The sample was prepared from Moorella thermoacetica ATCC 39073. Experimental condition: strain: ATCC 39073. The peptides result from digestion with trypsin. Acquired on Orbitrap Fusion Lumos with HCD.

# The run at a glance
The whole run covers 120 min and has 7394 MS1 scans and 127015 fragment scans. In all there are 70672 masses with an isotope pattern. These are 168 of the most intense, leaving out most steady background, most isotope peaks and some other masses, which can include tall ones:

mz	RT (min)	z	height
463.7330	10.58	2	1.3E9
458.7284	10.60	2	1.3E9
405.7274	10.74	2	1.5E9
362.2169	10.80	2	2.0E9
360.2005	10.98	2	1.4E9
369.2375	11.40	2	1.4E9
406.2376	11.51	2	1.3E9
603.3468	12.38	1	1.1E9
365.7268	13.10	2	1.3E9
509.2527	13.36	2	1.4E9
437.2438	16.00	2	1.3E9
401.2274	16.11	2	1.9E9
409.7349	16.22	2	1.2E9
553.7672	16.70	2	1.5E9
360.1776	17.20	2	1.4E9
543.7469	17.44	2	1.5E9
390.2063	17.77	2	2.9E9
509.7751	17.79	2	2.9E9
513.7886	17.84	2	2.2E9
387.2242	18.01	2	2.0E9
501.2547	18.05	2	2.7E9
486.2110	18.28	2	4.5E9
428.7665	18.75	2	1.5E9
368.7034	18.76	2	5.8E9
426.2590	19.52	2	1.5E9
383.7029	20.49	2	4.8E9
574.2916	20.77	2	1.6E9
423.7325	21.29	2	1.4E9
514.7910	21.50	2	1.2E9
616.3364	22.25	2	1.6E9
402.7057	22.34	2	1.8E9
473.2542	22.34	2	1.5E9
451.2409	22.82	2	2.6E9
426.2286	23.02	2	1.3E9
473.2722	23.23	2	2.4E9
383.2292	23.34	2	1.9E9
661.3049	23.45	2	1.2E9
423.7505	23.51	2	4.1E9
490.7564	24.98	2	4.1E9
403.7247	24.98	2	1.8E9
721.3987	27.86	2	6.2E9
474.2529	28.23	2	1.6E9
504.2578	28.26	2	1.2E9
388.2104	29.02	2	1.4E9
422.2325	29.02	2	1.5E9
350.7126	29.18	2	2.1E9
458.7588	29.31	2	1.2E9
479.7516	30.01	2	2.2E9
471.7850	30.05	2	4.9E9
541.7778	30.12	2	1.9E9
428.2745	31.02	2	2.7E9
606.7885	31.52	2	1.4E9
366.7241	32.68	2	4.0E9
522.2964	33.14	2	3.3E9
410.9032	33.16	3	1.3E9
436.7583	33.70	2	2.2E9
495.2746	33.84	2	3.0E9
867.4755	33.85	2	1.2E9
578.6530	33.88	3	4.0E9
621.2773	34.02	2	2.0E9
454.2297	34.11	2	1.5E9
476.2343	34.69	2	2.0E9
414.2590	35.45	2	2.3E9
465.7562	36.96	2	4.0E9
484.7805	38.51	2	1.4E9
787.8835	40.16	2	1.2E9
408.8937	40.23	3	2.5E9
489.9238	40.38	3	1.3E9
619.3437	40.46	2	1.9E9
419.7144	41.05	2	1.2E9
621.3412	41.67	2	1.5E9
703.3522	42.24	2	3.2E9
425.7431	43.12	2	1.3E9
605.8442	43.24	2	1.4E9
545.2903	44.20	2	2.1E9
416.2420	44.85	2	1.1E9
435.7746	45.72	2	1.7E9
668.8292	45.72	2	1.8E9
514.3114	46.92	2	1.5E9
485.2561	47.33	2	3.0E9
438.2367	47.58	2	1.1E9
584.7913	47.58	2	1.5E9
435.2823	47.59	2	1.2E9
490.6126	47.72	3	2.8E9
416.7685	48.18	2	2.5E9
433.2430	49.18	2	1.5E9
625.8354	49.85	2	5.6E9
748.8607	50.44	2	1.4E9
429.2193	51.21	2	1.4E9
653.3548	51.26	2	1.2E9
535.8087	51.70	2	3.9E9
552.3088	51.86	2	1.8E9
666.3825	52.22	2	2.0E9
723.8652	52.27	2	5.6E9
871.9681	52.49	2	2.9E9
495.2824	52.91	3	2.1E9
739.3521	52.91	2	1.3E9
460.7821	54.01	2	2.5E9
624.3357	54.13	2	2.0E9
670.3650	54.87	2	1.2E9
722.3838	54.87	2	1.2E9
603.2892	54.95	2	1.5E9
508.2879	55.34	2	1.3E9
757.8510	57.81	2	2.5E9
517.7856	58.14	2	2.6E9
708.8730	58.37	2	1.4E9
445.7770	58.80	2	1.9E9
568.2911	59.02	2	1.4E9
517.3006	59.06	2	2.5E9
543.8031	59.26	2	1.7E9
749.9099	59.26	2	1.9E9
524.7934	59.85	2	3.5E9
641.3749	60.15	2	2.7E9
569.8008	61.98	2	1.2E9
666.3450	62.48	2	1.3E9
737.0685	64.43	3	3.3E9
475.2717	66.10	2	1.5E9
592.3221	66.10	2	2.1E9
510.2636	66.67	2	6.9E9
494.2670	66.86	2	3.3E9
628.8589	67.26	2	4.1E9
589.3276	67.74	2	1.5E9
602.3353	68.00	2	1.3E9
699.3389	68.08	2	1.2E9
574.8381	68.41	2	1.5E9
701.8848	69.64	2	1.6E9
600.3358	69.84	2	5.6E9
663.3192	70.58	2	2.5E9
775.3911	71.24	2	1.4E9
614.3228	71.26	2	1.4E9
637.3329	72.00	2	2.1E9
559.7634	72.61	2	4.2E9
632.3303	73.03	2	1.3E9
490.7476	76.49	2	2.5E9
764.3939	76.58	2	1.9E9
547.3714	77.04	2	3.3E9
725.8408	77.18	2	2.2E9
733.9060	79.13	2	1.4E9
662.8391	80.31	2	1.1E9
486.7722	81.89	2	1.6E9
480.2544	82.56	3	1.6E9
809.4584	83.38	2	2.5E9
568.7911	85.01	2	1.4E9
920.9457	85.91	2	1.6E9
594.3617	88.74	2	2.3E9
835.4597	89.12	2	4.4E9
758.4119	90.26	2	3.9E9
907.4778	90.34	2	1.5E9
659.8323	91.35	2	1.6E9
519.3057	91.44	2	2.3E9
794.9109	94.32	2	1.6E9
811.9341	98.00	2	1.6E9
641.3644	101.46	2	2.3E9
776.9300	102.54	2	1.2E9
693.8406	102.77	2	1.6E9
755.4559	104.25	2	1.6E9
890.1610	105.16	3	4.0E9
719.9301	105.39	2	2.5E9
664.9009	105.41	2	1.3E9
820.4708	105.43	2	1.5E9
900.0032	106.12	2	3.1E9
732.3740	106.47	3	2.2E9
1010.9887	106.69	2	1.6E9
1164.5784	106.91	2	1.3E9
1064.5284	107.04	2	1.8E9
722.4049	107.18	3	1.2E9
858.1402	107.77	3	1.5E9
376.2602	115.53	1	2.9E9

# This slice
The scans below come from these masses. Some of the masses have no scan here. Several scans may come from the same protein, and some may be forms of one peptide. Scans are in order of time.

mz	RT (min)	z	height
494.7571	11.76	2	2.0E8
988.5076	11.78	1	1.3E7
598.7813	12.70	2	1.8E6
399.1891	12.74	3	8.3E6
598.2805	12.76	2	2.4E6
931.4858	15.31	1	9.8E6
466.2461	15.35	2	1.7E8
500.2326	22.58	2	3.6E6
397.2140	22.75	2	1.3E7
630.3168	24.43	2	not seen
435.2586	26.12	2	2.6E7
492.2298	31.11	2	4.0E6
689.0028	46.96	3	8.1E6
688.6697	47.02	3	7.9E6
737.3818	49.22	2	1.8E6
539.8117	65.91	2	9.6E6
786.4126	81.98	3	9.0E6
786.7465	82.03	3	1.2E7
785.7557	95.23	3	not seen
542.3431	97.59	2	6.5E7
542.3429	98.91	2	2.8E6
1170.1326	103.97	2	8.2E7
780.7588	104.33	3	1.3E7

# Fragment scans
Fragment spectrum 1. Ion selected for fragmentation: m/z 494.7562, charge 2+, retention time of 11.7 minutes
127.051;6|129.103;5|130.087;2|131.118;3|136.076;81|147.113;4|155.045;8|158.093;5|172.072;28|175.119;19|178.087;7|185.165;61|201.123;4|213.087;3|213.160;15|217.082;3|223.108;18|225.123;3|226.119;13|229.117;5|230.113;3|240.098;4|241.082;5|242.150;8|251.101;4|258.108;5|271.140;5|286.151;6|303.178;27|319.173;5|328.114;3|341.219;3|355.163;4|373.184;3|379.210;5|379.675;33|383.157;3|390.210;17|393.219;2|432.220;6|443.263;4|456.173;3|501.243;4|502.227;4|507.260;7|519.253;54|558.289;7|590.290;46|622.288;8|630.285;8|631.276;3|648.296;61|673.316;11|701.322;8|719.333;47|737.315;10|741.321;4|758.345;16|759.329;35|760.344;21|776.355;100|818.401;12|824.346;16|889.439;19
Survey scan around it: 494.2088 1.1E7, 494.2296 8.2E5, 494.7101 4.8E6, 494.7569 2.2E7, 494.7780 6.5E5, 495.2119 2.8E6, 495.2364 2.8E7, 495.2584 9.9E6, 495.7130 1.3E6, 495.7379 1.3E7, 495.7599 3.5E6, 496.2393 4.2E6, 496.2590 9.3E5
Assigned peaks:
175.119: y1 +R
303.178: y2 +Q
432.220: y3 +E
519.253: y4 +S
648.296: y5 +E
776.355: y6 +Q
889.439: y7 +L
213.160: b2 +VL
341.219: b3 +Q
158.093: y1-NH3
286.151: y2-NH3
501.243: y4-H2O
502.227: y4-NH3
630.285: y5-H2O
758.345: y6-H2O
759.329: y6-NH3
379.675: y6-H2O++
185.165: a2
217.082: int(ES)
230.113: int(QE-CO)
240.098: int(QE-H2O)
242.150: int(LQ)
258.108: int(QE)
Match: VLQESEQR
Confidence: 99%
Probable co-eluting peptide: YSDDNM[Oxidation]VK (2+), giving y1 147.113, b2 251.101, y3 393.219, y4 507.260, y5 622.288, y6 737.315, y7 824.346

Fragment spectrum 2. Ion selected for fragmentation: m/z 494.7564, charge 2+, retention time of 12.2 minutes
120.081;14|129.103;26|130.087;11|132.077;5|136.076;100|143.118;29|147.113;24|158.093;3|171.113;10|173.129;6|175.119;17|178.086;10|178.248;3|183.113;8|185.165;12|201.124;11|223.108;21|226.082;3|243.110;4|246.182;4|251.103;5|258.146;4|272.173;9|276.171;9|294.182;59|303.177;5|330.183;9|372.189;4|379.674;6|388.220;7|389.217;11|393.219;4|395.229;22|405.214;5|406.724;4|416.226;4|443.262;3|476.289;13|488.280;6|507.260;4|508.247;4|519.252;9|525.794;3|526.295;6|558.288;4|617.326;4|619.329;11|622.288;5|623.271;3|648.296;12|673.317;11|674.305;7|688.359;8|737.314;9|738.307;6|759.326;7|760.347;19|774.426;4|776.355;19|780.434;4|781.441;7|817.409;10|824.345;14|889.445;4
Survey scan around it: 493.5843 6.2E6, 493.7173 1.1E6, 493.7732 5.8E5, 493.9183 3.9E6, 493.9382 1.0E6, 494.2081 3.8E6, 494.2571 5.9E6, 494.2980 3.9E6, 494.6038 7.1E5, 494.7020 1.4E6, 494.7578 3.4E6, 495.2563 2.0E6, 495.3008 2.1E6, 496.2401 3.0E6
The same precursor as scan 1 and at about the same time. Shared peaks include that scan's y1, y2, y4, y5, y6 and y7.
Assigned peaks:
175.119: y1 +R
303.177: y2 +Q
519.252: y4 +SE
648.296: y5 +E
776.355: y6 +Q
889.445: y7 +L
158.093: y1-NH3
759.326: y6-NH3
379.674: y6-H2O++
185.165: a2
Match: VLQESEQR
Confidence: 90%
Probable co-eluting peptide: YSDDNM[Oxidation]VK (2+), giving y1 147.113, y2 246.182, b2 251.103, y3 393.219, y4 507.260, y5 622.288, y6 737.314, y7 824.345

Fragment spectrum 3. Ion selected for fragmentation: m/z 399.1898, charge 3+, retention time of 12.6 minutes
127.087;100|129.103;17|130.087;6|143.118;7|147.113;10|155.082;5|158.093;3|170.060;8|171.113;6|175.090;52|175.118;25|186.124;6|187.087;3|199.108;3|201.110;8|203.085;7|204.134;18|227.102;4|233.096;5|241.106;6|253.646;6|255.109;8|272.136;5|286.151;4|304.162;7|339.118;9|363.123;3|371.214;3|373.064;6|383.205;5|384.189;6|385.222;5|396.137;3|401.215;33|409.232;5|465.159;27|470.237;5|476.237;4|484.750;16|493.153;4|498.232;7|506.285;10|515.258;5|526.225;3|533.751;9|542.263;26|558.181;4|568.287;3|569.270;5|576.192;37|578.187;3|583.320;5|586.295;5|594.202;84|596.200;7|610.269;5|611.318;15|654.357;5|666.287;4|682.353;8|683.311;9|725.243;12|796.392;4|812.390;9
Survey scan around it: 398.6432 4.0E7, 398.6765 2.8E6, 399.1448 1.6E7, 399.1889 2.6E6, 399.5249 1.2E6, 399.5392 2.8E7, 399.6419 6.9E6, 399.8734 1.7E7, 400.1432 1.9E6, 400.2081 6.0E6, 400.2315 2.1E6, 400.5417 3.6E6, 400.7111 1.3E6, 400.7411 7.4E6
Assigned peaks:
175.118: y1 +R
409.232: y3 +PH
506.285: y4 +P
253.646: y4++
498.232: y9++
533.751: y10++ +A
158.093: y1-NH3
Match: EAAMTGEPPHR
Confidence: 90%
Probable co-eluting peptide: IDRPEANPER (3+), giving y2 304.162, b3 385.222, y3 401.215, y4 515.258, y5 586.295, b5 611.318, b6 682.353, b7 796.392, y7 812.390

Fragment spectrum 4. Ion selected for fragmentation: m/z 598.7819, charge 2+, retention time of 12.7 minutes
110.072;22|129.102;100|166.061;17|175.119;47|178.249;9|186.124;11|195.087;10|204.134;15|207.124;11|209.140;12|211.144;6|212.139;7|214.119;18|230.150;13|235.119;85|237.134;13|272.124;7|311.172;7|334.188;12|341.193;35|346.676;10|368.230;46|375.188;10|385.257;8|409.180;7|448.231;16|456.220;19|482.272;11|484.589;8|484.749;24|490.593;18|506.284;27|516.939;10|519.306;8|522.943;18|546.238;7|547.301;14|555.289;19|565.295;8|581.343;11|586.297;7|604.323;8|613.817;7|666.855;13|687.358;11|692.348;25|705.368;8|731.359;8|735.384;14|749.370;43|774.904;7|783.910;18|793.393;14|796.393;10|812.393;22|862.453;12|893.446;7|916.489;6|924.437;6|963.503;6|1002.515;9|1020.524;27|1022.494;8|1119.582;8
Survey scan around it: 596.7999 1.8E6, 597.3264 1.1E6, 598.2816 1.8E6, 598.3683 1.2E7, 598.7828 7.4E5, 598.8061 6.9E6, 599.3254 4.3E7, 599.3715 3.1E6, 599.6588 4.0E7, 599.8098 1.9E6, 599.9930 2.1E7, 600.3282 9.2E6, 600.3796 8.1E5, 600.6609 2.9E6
Assigned peaks:
175.119: y1 +R
506.284: y4 +PPH
692.348: y6 +GE
346.676: y6++
793.393: y7 +T
924.437: y8 +M
272.124: b3 +EAA
110.072: imm. H
Match: EAAMTGEPPHR picked at isotope +1
Confidence: 70%

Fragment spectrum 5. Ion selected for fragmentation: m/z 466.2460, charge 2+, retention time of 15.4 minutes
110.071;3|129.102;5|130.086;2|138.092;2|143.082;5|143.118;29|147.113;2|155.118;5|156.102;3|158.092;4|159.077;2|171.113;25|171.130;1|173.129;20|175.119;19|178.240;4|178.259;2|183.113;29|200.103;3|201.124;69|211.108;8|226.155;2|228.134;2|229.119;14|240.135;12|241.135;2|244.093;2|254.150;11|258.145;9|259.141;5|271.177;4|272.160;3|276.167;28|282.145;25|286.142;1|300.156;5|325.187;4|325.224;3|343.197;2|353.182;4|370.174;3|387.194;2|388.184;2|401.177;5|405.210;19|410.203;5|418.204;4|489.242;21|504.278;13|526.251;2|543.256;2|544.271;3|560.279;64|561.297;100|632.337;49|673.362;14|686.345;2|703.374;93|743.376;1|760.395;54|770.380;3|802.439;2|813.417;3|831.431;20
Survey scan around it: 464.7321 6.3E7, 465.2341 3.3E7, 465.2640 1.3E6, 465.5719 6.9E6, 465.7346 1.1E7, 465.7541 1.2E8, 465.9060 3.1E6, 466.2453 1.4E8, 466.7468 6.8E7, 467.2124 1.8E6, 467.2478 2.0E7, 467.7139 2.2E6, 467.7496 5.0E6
Assigned peaks:
175.119: y1 +R
276.167: y2 +T
405.210: y3 +E
504.278: y4 +V
561.297: y5 +G
632.337: y6 +A
703.374: y7 +A
802.439: y8 +V
229.119: b2 +EV
300.156: b3 +A
158.092: y1-NH3
259.141: y2-NH3
388.184: y3-NH3
544.271: y5-NH3
686.345: y7-NH3
211.108: b2-H2O
282.145: b3-H2O
353.182: b4-H2O
410.203: b5-H2O
201.124: a2
272.160: a3
143.082: int(AA)
143.118: int(VA-CO)
171.113: int(VA)
200.103: int(AAG)
228.134: int(AGV)
286.142: int(GVE)
Match: EVAAGVETR
Confidence: 99%

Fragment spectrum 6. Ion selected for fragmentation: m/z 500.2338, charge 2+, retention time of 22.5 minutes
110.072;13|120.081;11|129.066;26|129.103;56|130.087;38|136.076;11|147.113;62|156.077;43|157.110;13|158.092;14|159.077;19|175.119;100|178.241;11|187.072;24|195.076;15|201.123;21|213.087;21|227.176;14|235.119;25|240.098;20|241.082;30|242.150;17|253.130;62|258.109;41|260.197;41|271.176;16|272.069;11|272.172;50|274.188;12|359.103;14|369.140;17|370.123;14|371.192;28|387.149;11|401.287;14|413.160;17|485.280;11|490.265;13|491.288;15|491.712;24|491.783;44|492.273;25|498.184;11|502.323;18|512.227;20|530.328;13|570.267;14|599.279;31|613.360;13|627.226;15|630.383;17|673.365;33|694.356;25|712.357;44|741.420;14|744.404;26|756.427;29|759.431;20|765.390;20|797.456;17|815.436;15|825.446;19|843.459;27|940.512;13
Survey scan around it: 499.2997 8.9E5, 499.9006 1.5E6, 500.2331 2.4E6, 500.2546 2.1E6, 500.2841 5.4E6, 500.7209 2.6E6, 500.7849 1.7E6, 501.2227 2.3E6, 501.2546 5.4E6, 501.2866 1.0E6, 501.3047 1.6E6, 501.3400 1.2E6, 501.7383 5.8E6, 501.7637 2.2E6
Assigned peaks:
175.119: y1 +R
274.188: y2 +V
490.265: y4 +SE
694.356: y6 +GF
765.390: y7 +A
157.110: y1-H2O
158.092: y1-NH3
120.081: imm. F
Match: M[Oxidation]SAGFSEVR
Confidence: 90%
Probable co-eluting peptide: RSPEELIR (2+), giving y3 401.287, y4 530.328, b5 599.279, y6 756.427, b7 825.446, y7 843.459

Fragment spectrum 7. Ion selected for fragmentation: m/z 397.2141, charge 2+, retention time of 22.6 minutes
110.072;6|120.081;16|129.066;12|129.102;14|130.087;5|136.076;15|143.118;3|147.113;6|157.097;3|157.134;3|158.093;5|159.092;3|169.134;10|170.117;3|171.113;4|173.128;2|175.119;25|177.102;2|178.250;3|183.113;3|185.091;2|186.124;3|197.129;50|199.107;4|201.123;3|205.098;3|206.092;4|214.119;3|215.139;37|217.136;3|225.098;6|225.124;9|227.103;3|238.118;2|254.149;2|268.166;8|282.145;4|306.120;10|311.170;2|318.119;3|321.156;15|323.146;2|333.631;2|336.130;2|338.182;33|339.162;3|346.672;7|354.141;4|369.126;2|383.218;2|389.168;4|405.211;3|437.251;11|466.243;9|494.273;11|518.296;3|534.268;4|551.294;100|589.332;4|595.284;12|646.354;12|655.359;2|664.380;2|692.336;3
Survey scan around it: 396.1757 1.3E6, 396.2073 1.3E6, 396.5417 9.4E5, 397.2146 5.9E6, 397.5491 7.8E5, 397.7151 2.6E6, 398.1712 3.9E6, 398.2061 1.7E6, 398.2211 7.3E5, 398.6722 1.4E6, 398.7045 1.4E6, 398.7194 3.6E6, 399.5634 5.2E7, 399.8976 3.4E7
Assigned peaks:
175.119: y1 +R
338.182: y2 +Y
437.251: y3 +V
494.273: y4 +G
551.294: y5 +G
664.380: y6 +I
158.093: y1-NH3
321.156: y2-NH3
534.268: y5-NH3
225.124: b2-H2O
282.145: b3-H2O
215.139: a2
129.102: int(GV-CO)
143.118: int(IG-CO)
157.097: int(GV)
171.113: int(IG)
214.119: int(GGV)
136.076: imm. Y
Match: EIGGVYR
Confidence: 99%

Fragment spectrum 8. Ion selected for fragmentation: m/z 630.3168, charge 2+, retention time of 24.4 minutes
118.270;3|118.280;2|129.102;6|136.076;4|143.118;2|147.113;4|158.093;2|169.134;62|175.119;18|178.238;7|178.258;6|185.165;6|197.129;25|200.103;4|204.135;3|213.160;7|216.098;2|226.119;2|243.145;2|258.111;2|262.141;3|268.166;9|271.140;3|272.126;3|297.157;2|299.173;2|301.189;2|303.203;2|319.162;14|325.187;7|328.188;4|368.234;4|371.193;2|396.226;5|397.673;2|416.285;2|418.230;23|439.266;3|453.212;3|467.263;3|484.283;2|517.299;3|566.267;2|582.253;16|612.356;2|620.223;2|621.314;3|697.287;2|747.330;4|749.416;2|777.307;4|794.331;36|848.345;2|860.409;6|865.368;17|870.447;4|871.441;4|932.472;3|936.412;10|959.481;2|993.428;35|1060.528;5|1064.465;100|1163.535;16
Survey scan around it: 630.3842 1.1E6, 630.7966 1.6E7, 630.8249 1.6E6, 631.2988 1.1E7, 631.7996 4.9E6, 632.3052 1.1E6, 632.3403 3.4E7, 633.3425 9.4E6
Assigned peaks:
175.119: y1 +R
747.330: y6
860.409: y7 +L
959.481: y8 +V
1060.528: y9 +T
200.103: b2 +QA
158.093: y1-NH3
621.314: p-H2O++
Match: QATVLNEEEAR
Confidence: 55%

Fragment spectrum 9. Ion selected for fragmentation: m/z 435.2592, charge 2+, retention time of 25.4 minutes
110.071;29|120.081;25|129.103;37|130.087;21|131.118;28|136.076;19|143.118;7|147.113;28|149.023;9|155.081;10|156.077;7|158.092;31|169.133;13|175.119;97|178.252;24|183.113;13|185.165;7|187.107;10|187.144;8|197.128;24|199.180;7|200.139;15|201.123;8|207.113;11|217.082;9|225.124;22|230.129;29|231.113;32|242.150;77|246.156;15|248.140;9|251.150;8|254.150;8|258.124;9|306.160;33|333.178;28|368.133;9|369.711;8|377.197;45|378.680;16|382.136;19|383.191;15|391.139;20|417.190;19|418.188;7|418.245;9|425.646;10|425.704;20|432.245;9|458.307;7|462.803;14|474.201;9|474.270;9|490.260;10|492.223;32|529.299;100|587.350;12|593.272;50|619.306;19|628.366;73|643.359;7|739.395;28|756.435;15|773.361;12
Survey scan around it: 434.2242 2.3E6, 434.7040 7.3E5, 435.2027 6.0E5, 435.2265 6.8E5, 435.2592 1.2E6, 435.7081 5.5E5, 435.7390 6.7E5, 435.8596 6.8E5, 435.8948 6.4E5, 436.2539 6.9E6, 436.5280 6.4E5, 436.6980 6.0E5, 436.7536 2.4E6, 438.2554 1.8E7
Assigned peaks:
147.113: y1 +K
333.178: y3 +GE
432.245: y4 +V
529.299: y5 +P
628.366: y6 +V
242.150: b2 +LQ
129.103: y1-H2O
130.087: y1-NH3
739.395: y7-NH3
369.711: y7-H2O++
225.124: b2-NH3
254.150: int(PVG)
383.191: int(PVGE)
Match: LQVPVGEK
Confidence: 99%

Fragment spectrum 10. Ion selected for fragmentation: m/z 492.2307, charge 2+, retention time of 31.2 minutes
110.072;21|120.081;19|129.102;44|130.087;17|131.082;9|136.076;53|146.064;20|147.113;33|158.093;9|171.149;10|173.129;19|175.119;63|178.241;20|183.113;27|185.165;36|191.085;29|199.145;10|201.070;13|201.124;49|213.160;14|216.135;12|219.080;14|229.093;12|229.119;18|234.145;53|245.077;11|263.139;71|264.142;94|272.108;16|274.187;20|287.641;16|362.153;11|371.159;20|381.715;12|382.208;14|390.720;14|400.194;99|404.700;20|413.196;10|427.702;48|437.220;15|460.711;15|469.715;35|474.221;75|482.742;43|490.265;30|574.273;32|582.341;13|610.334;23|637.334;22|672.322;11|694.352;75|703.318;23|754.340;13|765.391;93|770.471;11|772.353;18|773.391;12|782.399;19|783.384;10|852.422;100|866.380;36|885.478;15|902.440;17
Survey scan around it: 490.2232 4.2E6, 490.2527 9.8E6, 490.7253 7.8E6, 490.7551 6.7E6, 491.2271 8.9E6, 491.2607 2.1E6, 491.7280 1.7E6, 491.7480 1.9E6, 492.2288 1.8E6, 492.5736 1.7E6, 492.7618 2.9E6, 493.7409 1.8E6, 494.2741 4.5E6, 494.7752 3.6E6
Relative to scan 6, the neutral mass is about 16.01 Da lighter. Shared peaks include that scan's y1, y2, y4, y6 and y7.
Assigned peaks:
175.119: y1 +R
274.187: y2 +V
490.265: y4 +SE
637.334: y5 +F
694.352: y6 +G
765.391: y7 +A
852.422: y8 +S
219.080: b2 +MS
158.093: y1-NH3
201.070: b2-H2O
272.108: b3-H2O
191.085: a2
120.081: imm. F
Match: MSAGFSEVR
Confidence: 90%
Probable co-eluting peptide: RENPLYEHFDR (3+), giving b3 400.194, y4 574.273, b5 610.334, y5 703.318, b6 773.391, y6 866.380, b7 902.440

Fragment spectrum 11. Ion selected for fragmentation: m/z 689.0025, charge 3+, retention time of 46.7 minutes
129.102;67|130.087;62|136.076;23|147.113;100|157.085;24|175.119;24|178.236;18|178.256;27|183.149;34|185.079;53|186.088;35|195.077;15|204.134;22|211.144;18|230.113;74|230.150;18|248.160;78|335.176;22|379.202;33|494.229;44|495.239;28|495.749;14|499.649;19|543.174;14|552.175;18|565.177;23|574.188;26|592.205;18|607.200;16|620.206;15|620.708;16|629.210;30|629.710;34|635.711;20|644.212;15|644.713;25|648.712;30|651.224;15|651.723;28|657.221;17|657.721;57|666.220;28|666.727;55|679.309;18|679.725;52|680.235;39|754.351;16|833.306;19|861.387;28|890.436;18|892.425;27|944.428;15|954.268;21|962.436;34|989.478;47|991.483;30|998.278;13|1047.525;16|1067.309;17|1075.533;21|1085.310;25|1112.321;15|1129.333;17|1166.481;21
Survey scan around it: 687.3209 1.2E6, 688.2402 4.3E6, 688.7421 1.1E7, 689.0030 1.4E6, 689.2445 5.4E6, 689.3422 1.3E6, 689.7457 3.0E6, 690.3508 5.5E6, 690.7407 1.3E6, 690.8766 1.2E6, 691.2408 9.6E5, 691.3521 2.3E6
Assigned peaks:
147.113: y1 +K
892.425: y8
989.478: y9 +P
495.239: y9++
861.387: b8
962.436: b9 +T
1075.533: b10 +L
129.102: y1-H2O
130.087: y1-NH3
944.428: b9-H2O
1047.525: a10
136.076: imm. Y
Match: SGQYRPGDTLPSEAELSEK picked at isotope +1
Confidence: 90%

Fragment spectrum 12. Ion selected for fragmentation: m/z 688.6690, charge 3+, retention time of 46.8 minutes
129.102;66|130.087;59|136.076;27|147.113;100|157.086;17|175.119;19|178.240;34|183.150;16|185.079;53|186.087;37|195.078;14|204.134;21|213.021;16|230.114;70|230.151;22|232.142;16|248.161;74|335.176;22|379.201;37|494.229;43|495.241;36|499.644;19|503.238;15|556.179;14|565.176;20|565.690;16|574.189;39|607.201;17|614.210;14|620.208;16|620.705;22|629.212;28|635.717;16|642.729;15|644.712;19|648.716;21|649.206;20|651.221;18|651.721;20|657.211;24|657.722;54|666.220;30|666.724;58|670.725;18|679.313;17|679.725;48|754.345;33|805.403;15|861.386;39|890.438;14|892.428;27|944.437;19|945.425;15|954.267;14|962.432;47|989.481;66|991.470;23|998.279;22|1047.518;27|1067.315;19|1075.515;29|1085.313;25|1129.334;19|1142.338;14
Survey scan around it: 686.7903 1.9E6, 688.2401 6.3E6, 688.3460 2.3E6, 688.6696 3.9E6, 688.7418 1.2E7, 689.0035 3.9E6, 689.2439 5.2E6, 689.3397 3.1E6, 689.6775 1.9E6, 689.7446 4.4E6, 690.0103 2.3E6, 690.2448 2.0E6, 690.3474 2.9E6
Assigned peaks:
147.113: y1 +K
805.403: y7
892.428: y8 +S
989.481: y9 +P
495.241: y9++
861.386: b8
962.432: b9 +T
1075.515: b10 +L
129.102: y1-H2O
130.087: y1-NH3
1047.518: a10
136.076: imm. Y
Match: SGQYRPGDTLPSEAELSEK
Confidence: 90%

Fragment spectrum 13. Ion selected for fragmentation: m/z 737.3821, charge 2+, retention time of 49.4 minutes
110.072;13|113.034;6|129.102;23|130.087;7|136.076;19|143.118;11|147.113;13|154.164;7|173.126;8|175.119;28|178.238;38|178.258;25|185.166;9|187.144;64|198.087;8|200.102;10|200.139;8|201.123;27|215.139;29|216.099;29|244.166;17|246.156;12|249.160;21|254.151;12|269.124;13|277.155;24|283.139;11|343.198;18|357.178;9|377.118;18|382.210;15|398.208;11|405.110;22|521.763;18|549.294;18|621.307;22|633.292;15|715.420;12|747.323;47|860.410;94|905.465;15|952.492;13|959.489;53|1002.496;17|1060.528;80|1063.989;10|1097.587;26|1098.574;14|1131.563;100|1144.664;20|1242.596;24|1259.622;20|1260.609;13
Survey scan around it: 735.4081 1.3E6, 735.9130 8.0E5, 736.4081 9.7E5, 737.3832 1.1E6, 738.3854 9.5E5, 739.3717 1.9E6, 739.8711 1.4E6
Assigned peaks:
175.119: y1 +R
246.156: y2 +A
747.323: y6
860.410: y7 +L
1060.528: y9 +TV
1131.563: y10 +A
1259.622: y11 +Q
215.139: b2 +TL
343.198: b3 +Q
521.763: y9-H2O++
1242.596: y11-NH3
621.307: y11-H2O++
187.144: a2
200.102: int(QA)
201.123: int(TV)
357.178: int(LNE)
Match: TLQATVLNEEEAR
Confidence: 99%

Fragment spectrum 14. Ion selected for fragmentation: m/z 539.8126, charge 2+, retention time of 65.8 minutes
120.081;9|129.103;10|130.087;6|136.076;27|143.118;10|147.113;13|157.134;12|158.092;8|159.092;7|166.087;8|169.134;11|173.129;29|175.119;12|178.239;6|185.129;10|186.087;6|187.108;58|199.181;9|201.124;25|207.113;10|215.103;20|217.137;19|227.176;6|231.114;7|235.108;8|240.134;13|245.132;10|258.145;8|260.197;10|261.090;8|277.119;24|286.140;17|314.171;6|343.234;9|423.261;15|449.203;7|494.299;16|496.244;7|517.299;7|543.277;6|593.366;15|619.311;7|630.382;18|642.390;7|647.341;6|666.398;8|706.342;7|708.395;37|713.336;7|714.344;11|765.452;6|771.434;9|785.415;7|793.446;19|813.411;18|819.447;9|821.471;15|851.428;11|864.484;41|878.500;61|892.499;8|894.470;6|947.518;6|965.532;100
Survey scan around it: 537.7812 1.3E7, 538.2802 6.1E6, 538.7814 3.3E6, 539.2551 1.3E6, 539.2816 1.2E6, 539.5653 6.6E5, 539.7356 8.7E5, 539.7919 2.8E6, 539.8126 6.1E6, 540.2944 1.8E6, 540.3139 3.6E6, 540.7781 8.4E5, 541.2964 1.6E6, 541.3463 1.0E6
Assigned peaks:
147.113: y1 +K
260.197: y2 +L
423.261: y3 +Y
494.299: y4 +A
593.366: y5 +V
708.395: y6 +D
821.471: y7 +I
878.500: y8 +G
965.532: y9 +S
201.124: b2 +IS
258.145: b3 +G
129.103: y1-H2O
130.087: y1-NH3
947.518: y9-H2O
240.134: b3-H2O
173.129: a2
187.108: int(DV-CO)
207.113: int(AY-CO)
215.103: int(DV)
235.108: int(AY)
286.140: int(GID)
449.203: int(DVAY)
136.076: imm. Y
Match: ISGIDVAYLK
Confidence: 99%

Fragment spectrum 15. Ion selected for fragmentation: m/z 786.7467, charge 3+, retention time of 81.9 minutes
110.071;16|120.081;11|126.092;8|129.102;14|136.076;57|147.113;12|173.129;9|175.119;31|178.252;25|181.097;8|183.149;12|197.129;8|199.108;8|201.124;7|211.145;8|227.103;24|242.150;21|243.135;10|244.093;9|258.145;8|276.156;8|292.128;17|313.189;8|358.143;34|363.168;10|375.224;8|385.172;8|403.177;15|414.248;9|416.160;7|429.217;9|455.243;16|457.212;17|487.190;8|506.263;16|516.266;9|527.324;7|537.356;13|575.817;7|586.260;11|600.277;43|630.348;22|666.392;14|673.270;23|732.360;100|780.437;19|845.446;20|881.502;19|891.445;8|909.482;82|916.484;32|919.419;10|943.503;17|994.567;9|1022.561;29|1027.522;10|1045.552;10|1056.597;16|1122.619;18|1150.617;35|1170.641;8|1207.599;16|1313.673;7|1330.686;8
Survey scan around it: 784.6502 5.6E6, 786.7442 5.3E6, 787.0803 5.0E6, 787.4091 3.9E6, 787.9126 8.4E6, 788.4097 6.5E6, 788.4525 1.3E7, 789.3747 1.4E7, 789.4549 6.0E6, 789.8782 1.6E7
Assigned peaks:
147.113: y1 +K
276.156: y2 +E
375.224: y3 +V
506.263: y4 +M
732.360: y6 +PE
845.446: y7 +L
916.484: y8 +A
1207.599: y10 +YQ
537.356: b5
666.392: b6 +E
780.437: b7 +N
909.482: b8 +E
455.243: b8++
1022.561: b9 +L
1150.617: b10 +Q
575.817: b10++
1313.673: b11 +Y
129.102: y1-H2O
258.145: y2-H2O
1027.522: y9-NH3
994.567: a9
183.149: int(PI-CO)
199.108: int(PE-CO)
211.145: int(PI)
227.103: int(PE)
242.150: int(LQ)
243.135: int(LE)
244.093: int(EN)
292.128: int(QY)
313.189: int(QAL)
358.143: int(PEM)
363.168: int(YQA)
457.212: int(PEMV)
136.076: imm. Y
Match: GRPILENELQYQALPEMVEK picked at isotope +1
Confidence: 99%

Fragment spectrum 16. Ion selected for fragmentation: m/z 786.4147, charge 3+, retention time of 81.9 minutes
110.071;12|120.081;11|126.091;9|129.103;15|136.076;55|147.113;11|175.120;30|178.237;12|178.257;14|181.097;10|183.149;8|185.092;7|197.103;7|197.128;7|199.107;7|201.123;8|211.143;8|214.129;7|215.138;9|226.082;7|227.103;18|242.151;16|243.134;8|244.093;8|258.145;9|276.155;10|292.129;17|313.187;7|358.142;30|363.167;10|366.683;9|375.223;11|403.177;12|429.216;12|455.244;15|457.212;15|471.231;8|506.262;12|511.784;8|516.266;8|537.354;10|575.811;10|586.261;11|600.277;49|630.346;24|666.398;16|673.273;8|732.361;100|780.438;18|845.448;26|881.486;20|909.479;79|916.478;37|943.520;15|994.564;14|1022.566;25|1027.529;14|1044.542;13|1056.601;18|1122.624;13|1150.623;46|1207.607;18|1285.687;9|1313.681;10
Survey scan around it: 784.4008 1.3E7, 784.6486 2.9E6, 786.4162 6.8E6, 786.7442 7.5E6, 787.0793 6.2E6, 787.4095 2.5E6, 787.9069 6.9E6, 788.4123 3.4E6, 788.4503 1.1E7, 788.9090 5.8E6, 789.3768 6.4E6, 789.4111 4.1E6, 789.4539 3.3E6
Assigned peaks:
147.113: y1 +K
276.155: y2 +E
375.223: y3 +V
506.262: y4 +M
732.361: y6 +PE
366.683: y6++
845.448: y7 +L
916.478: y8 +A
1044.542: y9 +Q
1207.607: y10 +Y
214.129: b2 +GR
537.354: b5 +PIL
666.398: b6 +E
780.438: b7 +N
909.479: b8 +E
455.244: b8++
1022.566: b9 +L
511.784: b9++
1150.623: b10 +Q
575.811: b10++
1313.681: b11 +Y
129.103: y1-H2O
258.145: y2-H2O
1027.529: y9-NH3
197.103: b2-NH3
881.486: a8
994.564: a9
1122.624: a10
1285.687: a11
183.149: int(PI-CO)
199.107: int(PE-CO)
211.143: int(PI)
215.138: int(LE-CO)
226.082: int(EN-H2O)
227.103: int(PE)
242.151: int(LQ)
243.134: int(LE)
244.093: int(EN)
292.129: int(QY)
313.187: int(QAL)
358.142: int(PEM)
363.167: int(YQA)
457.212: int(PEMV)
471.231: int(LPEM)
136.076: imm. Y
Match: GRPILENELQYQALPEMVEK
Confidence: 99%

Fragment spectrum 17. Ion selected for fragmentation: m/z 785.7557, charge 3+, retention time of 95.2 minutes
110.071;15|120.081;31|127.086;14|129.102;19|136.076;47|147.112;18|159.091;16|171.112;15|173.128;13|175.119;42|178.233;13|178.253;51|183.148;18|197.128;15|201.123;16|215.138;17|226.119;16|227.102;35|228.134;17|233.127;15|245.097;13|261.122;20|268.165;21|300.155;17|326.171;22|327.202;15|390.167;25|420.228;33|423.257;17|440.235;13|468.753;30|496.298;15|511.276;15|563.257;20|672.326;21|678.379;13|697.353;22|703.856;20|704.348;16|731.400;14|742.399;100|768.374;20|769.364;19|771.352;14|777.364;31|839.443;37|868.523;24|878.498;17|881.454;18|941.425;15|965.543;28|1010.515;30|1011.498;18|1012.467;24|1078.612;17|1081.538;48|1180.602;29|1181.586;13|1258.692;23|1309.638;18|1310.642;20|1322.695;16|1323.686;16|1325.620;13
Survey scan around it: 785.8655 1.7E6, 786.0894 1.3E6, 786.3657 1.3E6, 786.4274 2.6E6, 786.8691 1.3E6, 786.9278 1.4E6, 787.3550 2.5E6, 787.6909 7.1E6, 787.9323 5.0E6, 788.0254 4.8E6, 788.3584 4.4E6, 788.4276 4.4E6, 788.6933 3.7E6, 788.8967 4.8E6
Against scan 14, the neutral mass is about 1276.63 Da heavier. The peaks in common include that scan's y1, y3, y8 and y9.
Assigned peaks:
147.112: y1 +K
423.257: y3 +YL
878.498: y8
965.543: y9 +S
1078.612: y10 +I
1322.695: y12 +PM[Oxidation]
742.399: b7
839.443: b8 +P
129.102: y1-H2O
183.148: a2
300.155: int(PTT)
136.076: imm. Y
Match: LPTTSIEPPPPM[Oxidation]ISGIDVAYLK
Confidence: 90%

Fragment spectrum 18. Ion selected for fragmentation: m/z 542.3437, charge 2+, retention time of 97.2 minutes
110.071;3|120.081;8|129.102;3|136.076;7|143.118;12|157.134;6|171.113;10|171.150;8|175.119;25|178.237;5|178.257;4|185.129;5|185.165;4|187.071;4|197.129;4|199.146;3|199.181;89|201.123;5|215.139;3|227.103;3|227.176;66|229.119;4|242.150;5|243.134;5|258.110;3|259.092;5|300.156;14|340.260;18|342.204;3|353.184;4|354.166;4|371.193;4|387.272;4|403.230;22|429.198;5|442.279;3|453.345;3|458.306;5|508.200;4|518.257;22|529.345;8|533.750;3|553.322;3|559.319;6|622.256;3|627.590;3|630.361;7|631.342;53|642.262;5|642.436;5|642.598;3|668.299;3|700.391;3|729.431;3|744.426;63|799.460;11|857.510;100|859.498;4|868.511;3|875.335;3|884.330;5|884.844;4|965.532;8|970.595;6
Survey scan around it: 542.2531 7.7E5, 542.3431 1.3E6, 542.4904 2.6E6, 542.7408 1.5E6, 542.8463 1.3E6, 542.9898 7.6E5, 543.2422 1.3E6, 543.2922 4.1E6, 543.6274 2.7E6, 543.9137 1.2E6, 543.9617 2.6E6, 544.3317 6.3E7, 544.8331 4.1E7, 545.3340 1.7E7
Assigned peaks:
175.119: y1 +R
403.230: y3 +LD
518.257: y4 +D
631.342: y5 +L
744.426: y6 +L
857.510: y7 +I
970.595: y8 +I
227.176: b2 +LI
340.260: b3 +I
453.345: b4 +L
199.181: a2
201.123: int(LD-CO)
229.119: int(LD)
342.204: int(LLD)
Match: LIILLDLDR
Confidence: 99%

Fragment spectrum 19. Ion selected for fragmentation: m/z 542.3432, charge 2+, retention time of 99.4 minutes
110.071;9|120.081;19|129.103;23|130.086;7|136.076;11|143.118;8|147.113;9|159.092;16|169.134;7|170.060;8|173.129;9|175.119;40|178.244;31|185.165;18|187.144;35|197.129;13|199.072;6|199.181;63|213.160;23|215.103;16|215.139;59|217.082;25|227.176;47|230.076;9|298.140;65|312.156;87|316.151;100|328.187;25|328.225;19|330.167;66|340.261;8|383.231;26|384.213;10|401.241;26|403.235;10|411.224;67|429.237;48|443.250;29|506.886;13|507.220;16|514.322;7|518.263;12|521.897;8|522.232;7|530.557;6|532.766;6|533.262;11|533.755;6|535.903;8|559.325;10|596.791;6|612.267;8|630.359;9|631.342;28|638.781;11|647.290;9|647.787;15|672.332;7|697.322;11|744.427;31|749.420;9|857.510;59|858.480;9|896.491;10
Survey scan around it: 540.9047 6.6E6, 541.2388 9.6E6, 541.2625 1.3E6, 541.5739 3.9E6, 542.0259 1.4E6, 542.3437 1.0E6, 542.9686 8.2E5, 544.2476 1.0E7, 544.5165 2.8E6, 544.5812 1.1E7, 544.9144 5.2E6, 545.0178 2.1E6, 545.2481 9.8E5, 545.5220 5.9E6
Same precursor as scan 18, but 2 min later. Recurring here: that scan's b2, b3, y1, y3, y4, y5, y6 and y7.
Assigned peaks:
175.119: y1 +R
403.235: y3 +LD
518.263: y4 +D
631.342: y5 +L
744.427: y6 +L
857.510: y7 +I
227.176: b2 +LI
340.261: b3 +I
199.181: a2
Match: LIILLDLDR
Confidence: 99%

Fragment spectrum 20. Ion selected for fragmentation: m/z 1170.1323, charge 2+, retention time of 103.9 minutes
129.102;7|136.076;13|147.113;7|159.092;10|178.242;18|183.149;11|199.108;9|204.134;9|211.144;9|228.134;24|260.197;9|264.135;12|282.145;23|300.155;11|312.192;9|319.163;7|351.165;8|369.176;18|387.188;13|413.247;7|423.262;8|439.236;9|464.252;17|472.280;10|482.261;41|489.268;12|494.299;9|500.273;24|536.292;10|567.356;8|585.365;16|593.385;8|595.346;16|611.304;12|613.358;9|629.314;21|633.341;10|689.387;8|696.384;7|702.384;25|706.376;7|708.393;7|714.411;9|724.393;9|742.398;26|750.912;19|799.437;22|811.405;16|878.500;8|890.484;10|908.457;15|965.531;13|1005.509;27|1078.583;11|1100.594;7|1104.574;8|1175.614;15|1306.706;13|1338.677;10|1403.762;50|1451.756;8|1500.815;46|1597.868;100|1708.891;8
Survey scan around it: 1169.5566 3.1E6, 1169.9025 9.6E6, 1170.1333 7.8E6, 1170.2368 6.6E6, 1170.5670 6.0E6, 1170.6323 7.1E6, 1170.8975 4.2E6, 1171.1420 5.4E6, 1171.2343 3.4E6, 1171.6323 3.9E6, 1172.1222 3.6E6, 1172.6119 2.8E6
Against scan 17, this peptide measures about 16.00 Da lighter. The peaks in common include scan 17's b7, y1, y3, y8 and y9. Shifted by that mass: scan 17's y12 to 1306.706.
Assigned peaks:
147.113: y1 +K
260.197: y2 +L
423.262: y3 +Y
494.299: y4 +A
708.393: y6 +DV
878.500: y8 +GI
965.531: y9 +S
1306.706: y12 +PMI
1403.762: y13 +P
702.384: y13++
1500.815: y14 +P
750.912: y14++
1597.868: y15 +P
799.437: y15++
211.144: b2 +LP
312.192: b3 +T
500.273: b5 +TS
613.358: b6 +I
742.398: b7 +E
129.102: y1-H2O
1708.891: y16-H2O
482.261: b5-H2O
595.346: b6-H2O
724.393: b7-H2O
183.149: a2
472.280: a5
585.365: a6
199.108: int(PT)
282.145: int(PTT-H2O)
300.155: int(PTT)
387.188: int(PTTS)
439.236: int(PPMI)
536.292: int(PPPMI)
629.314: int(PTTSIE)
633.341: int(PPPPMI)
136.076: imm. Y
Match: LPTTSIEPPPPMISGIDVAYLK
Confidence: 99%

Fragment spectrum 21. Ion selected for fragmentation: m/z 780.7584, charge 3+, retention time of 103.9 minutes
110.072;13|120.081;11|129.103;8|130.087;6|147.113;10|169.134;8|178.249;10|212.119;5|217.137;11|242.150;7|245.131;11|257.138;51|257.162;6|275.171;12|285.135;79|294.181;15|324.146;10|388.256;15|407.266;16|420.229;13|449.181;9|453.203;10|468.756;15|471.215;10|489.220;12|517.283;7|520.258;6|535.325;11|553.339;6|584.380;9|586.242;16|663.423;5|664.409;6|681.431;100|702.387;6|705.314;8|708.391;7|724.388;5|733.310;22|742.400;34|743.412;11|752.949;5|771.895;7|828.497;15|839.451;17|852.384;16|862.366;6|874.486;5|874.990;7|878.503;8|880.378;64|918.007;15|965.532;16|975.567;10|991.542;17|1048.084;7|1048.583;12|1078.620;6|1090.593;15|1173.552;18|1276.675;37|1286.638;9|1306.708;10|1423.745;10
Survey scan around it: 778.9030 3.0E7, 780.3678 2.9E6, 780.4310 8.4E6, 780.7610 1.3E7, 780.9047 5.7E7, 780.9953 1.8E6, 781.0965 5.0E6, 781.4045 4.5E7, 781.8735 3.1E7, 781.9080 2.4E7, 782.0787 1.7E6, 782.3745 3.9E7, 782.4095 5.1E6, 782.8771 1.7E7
Assigned peaks:
147.113: y1 +K
708.391: y6
878.503: y8 +GI
965.532: y9 +S
1078.620: y10 +I
1306.708: y12 +PM
702.387: y13++ +P
742.400: b7
839.451: b8 +P
129.103: y1-H2O
130.087: y1-NH3
294.181: b3-H2O
724.388: b7-H2O
Match: LPTTSIEPPPPMISGIDVAYLK picked at isotope +1
Confidence: 90%

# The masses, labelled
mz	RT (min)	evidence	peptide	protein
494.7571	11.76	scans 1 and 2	VLQESEQR	Chemotaxis protein CheW (Q2RKI0)
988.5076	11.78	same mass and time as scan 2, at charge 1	VLQESEQR	Chemotaxis protein CheW (Q2RKI0)
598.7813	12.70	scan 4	EAAMTGEPPHR picked at isotope +1 (uncertain)	Uncharacterized protein (Q2RLJ9), if the peptide is right
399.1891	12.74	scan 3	EAAMTGEPPHR	Uncharacterized protein (Q2RLJ9)
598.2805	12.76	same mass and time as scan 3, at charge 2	EAAMTGEPPHR	Uncharacterized protein (Q2RLJ9)
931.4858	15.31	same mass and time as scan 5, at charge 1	EVAAGVETR	Chemotaxis protein CheW (Q2RKI0)
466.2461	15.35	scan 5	EVAAGVETR	Chemotaxis protein CheW (Q2RKI0)
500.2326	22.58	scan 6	M[Oxidation]SAGFSEVR	Uncharacterized protein (Q2RLJ9)
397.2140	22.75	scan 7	EIGGVYR	Uncharacterized protein (Q2RLJ9)
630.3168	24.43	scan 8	QATVLNEEEAR (uncertain)	Transcriptional regulator, GntR family (Q2RIW4), if the peptide is right
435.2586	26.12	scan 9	LQVPVGEK	Transcriptional regulator, GntR family (Q2RIW4)
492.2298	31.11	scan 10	MSAGFSEVR	Uncharacterized protein (Q2RLJ9)
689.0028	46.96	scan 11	SGQYRPGDTLPSEAELSEK picked at isotope +1	Transcriptional regulator, GntR family (Q2RIW4)
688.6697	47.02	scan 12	SGQYRPGDTLPSEAELSEK	Transcriptional regulator, GntR family (Q2RIW4)
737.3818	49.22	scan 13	TLQATVLNEEEAR	Transcriptional regulator, GntR family (Q2RIW4)
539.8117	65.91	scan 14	ISGIDVAYLK	Chemotaxis protein CheW (Q2RKI0)
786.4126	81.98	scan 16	GRPILENELQYQALPEMVEK	Transcriptional regulator, GntR family (Q2RIW4)
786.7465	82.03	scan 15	GRPILENELQYQALPEMVEK picked at isotope +1	Transcriptional regulator, GntR family (Q2RIW4)
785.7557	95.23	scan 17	LPTTSIEPPPPM[Oxidation]ISGIDVAYLK	Chemotaxis protein CheW (Q2RKI0)
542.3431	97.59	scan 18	LIILLDLDR	Chemotaxis protein CheW (Q2RKI0)
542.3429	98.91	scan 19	LIILLDLDR	Chemotaxis protein CheW (Q2RKI0)
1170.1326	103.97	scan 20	LPTTSIEPPPPMISGIDVAYLK	Chemotaxis protein CheW (Q2RKI0)
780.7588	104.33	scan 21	LPTTSIEPPPPMISGIDVAYLK picked at isotope +1	Chemotaxis protein CheW (Q2RKI0)

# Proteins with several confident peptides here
- Scans 1, 2, 5, 14, 17, 18, 19, 20 and 21: 5 peptides of Chemotaxis protein CheW (Moth_0741, Q2RKI0). These scans cover residues 103-124, 133-149 and 154-162 of its 162 residues.
- Scans 3, 6, 7 and 10: 3 peptides of Uncharacterized protein (Moth_0356, Q2RLJ9). These scans cover residues 7-17, 37-45 and 54-60 of its 85 residues. Scan 4 may belong here too.
- Scans 9, 11, 12, 13, 15 and 16: 4 peptides of Transcriptional regulator, GntR family (Moth_1312, Q2RIW4). These scans cover residues 25-43, 120-127, 154-173 and 185-197 of its 243 residues. Scan 8 may belong here too.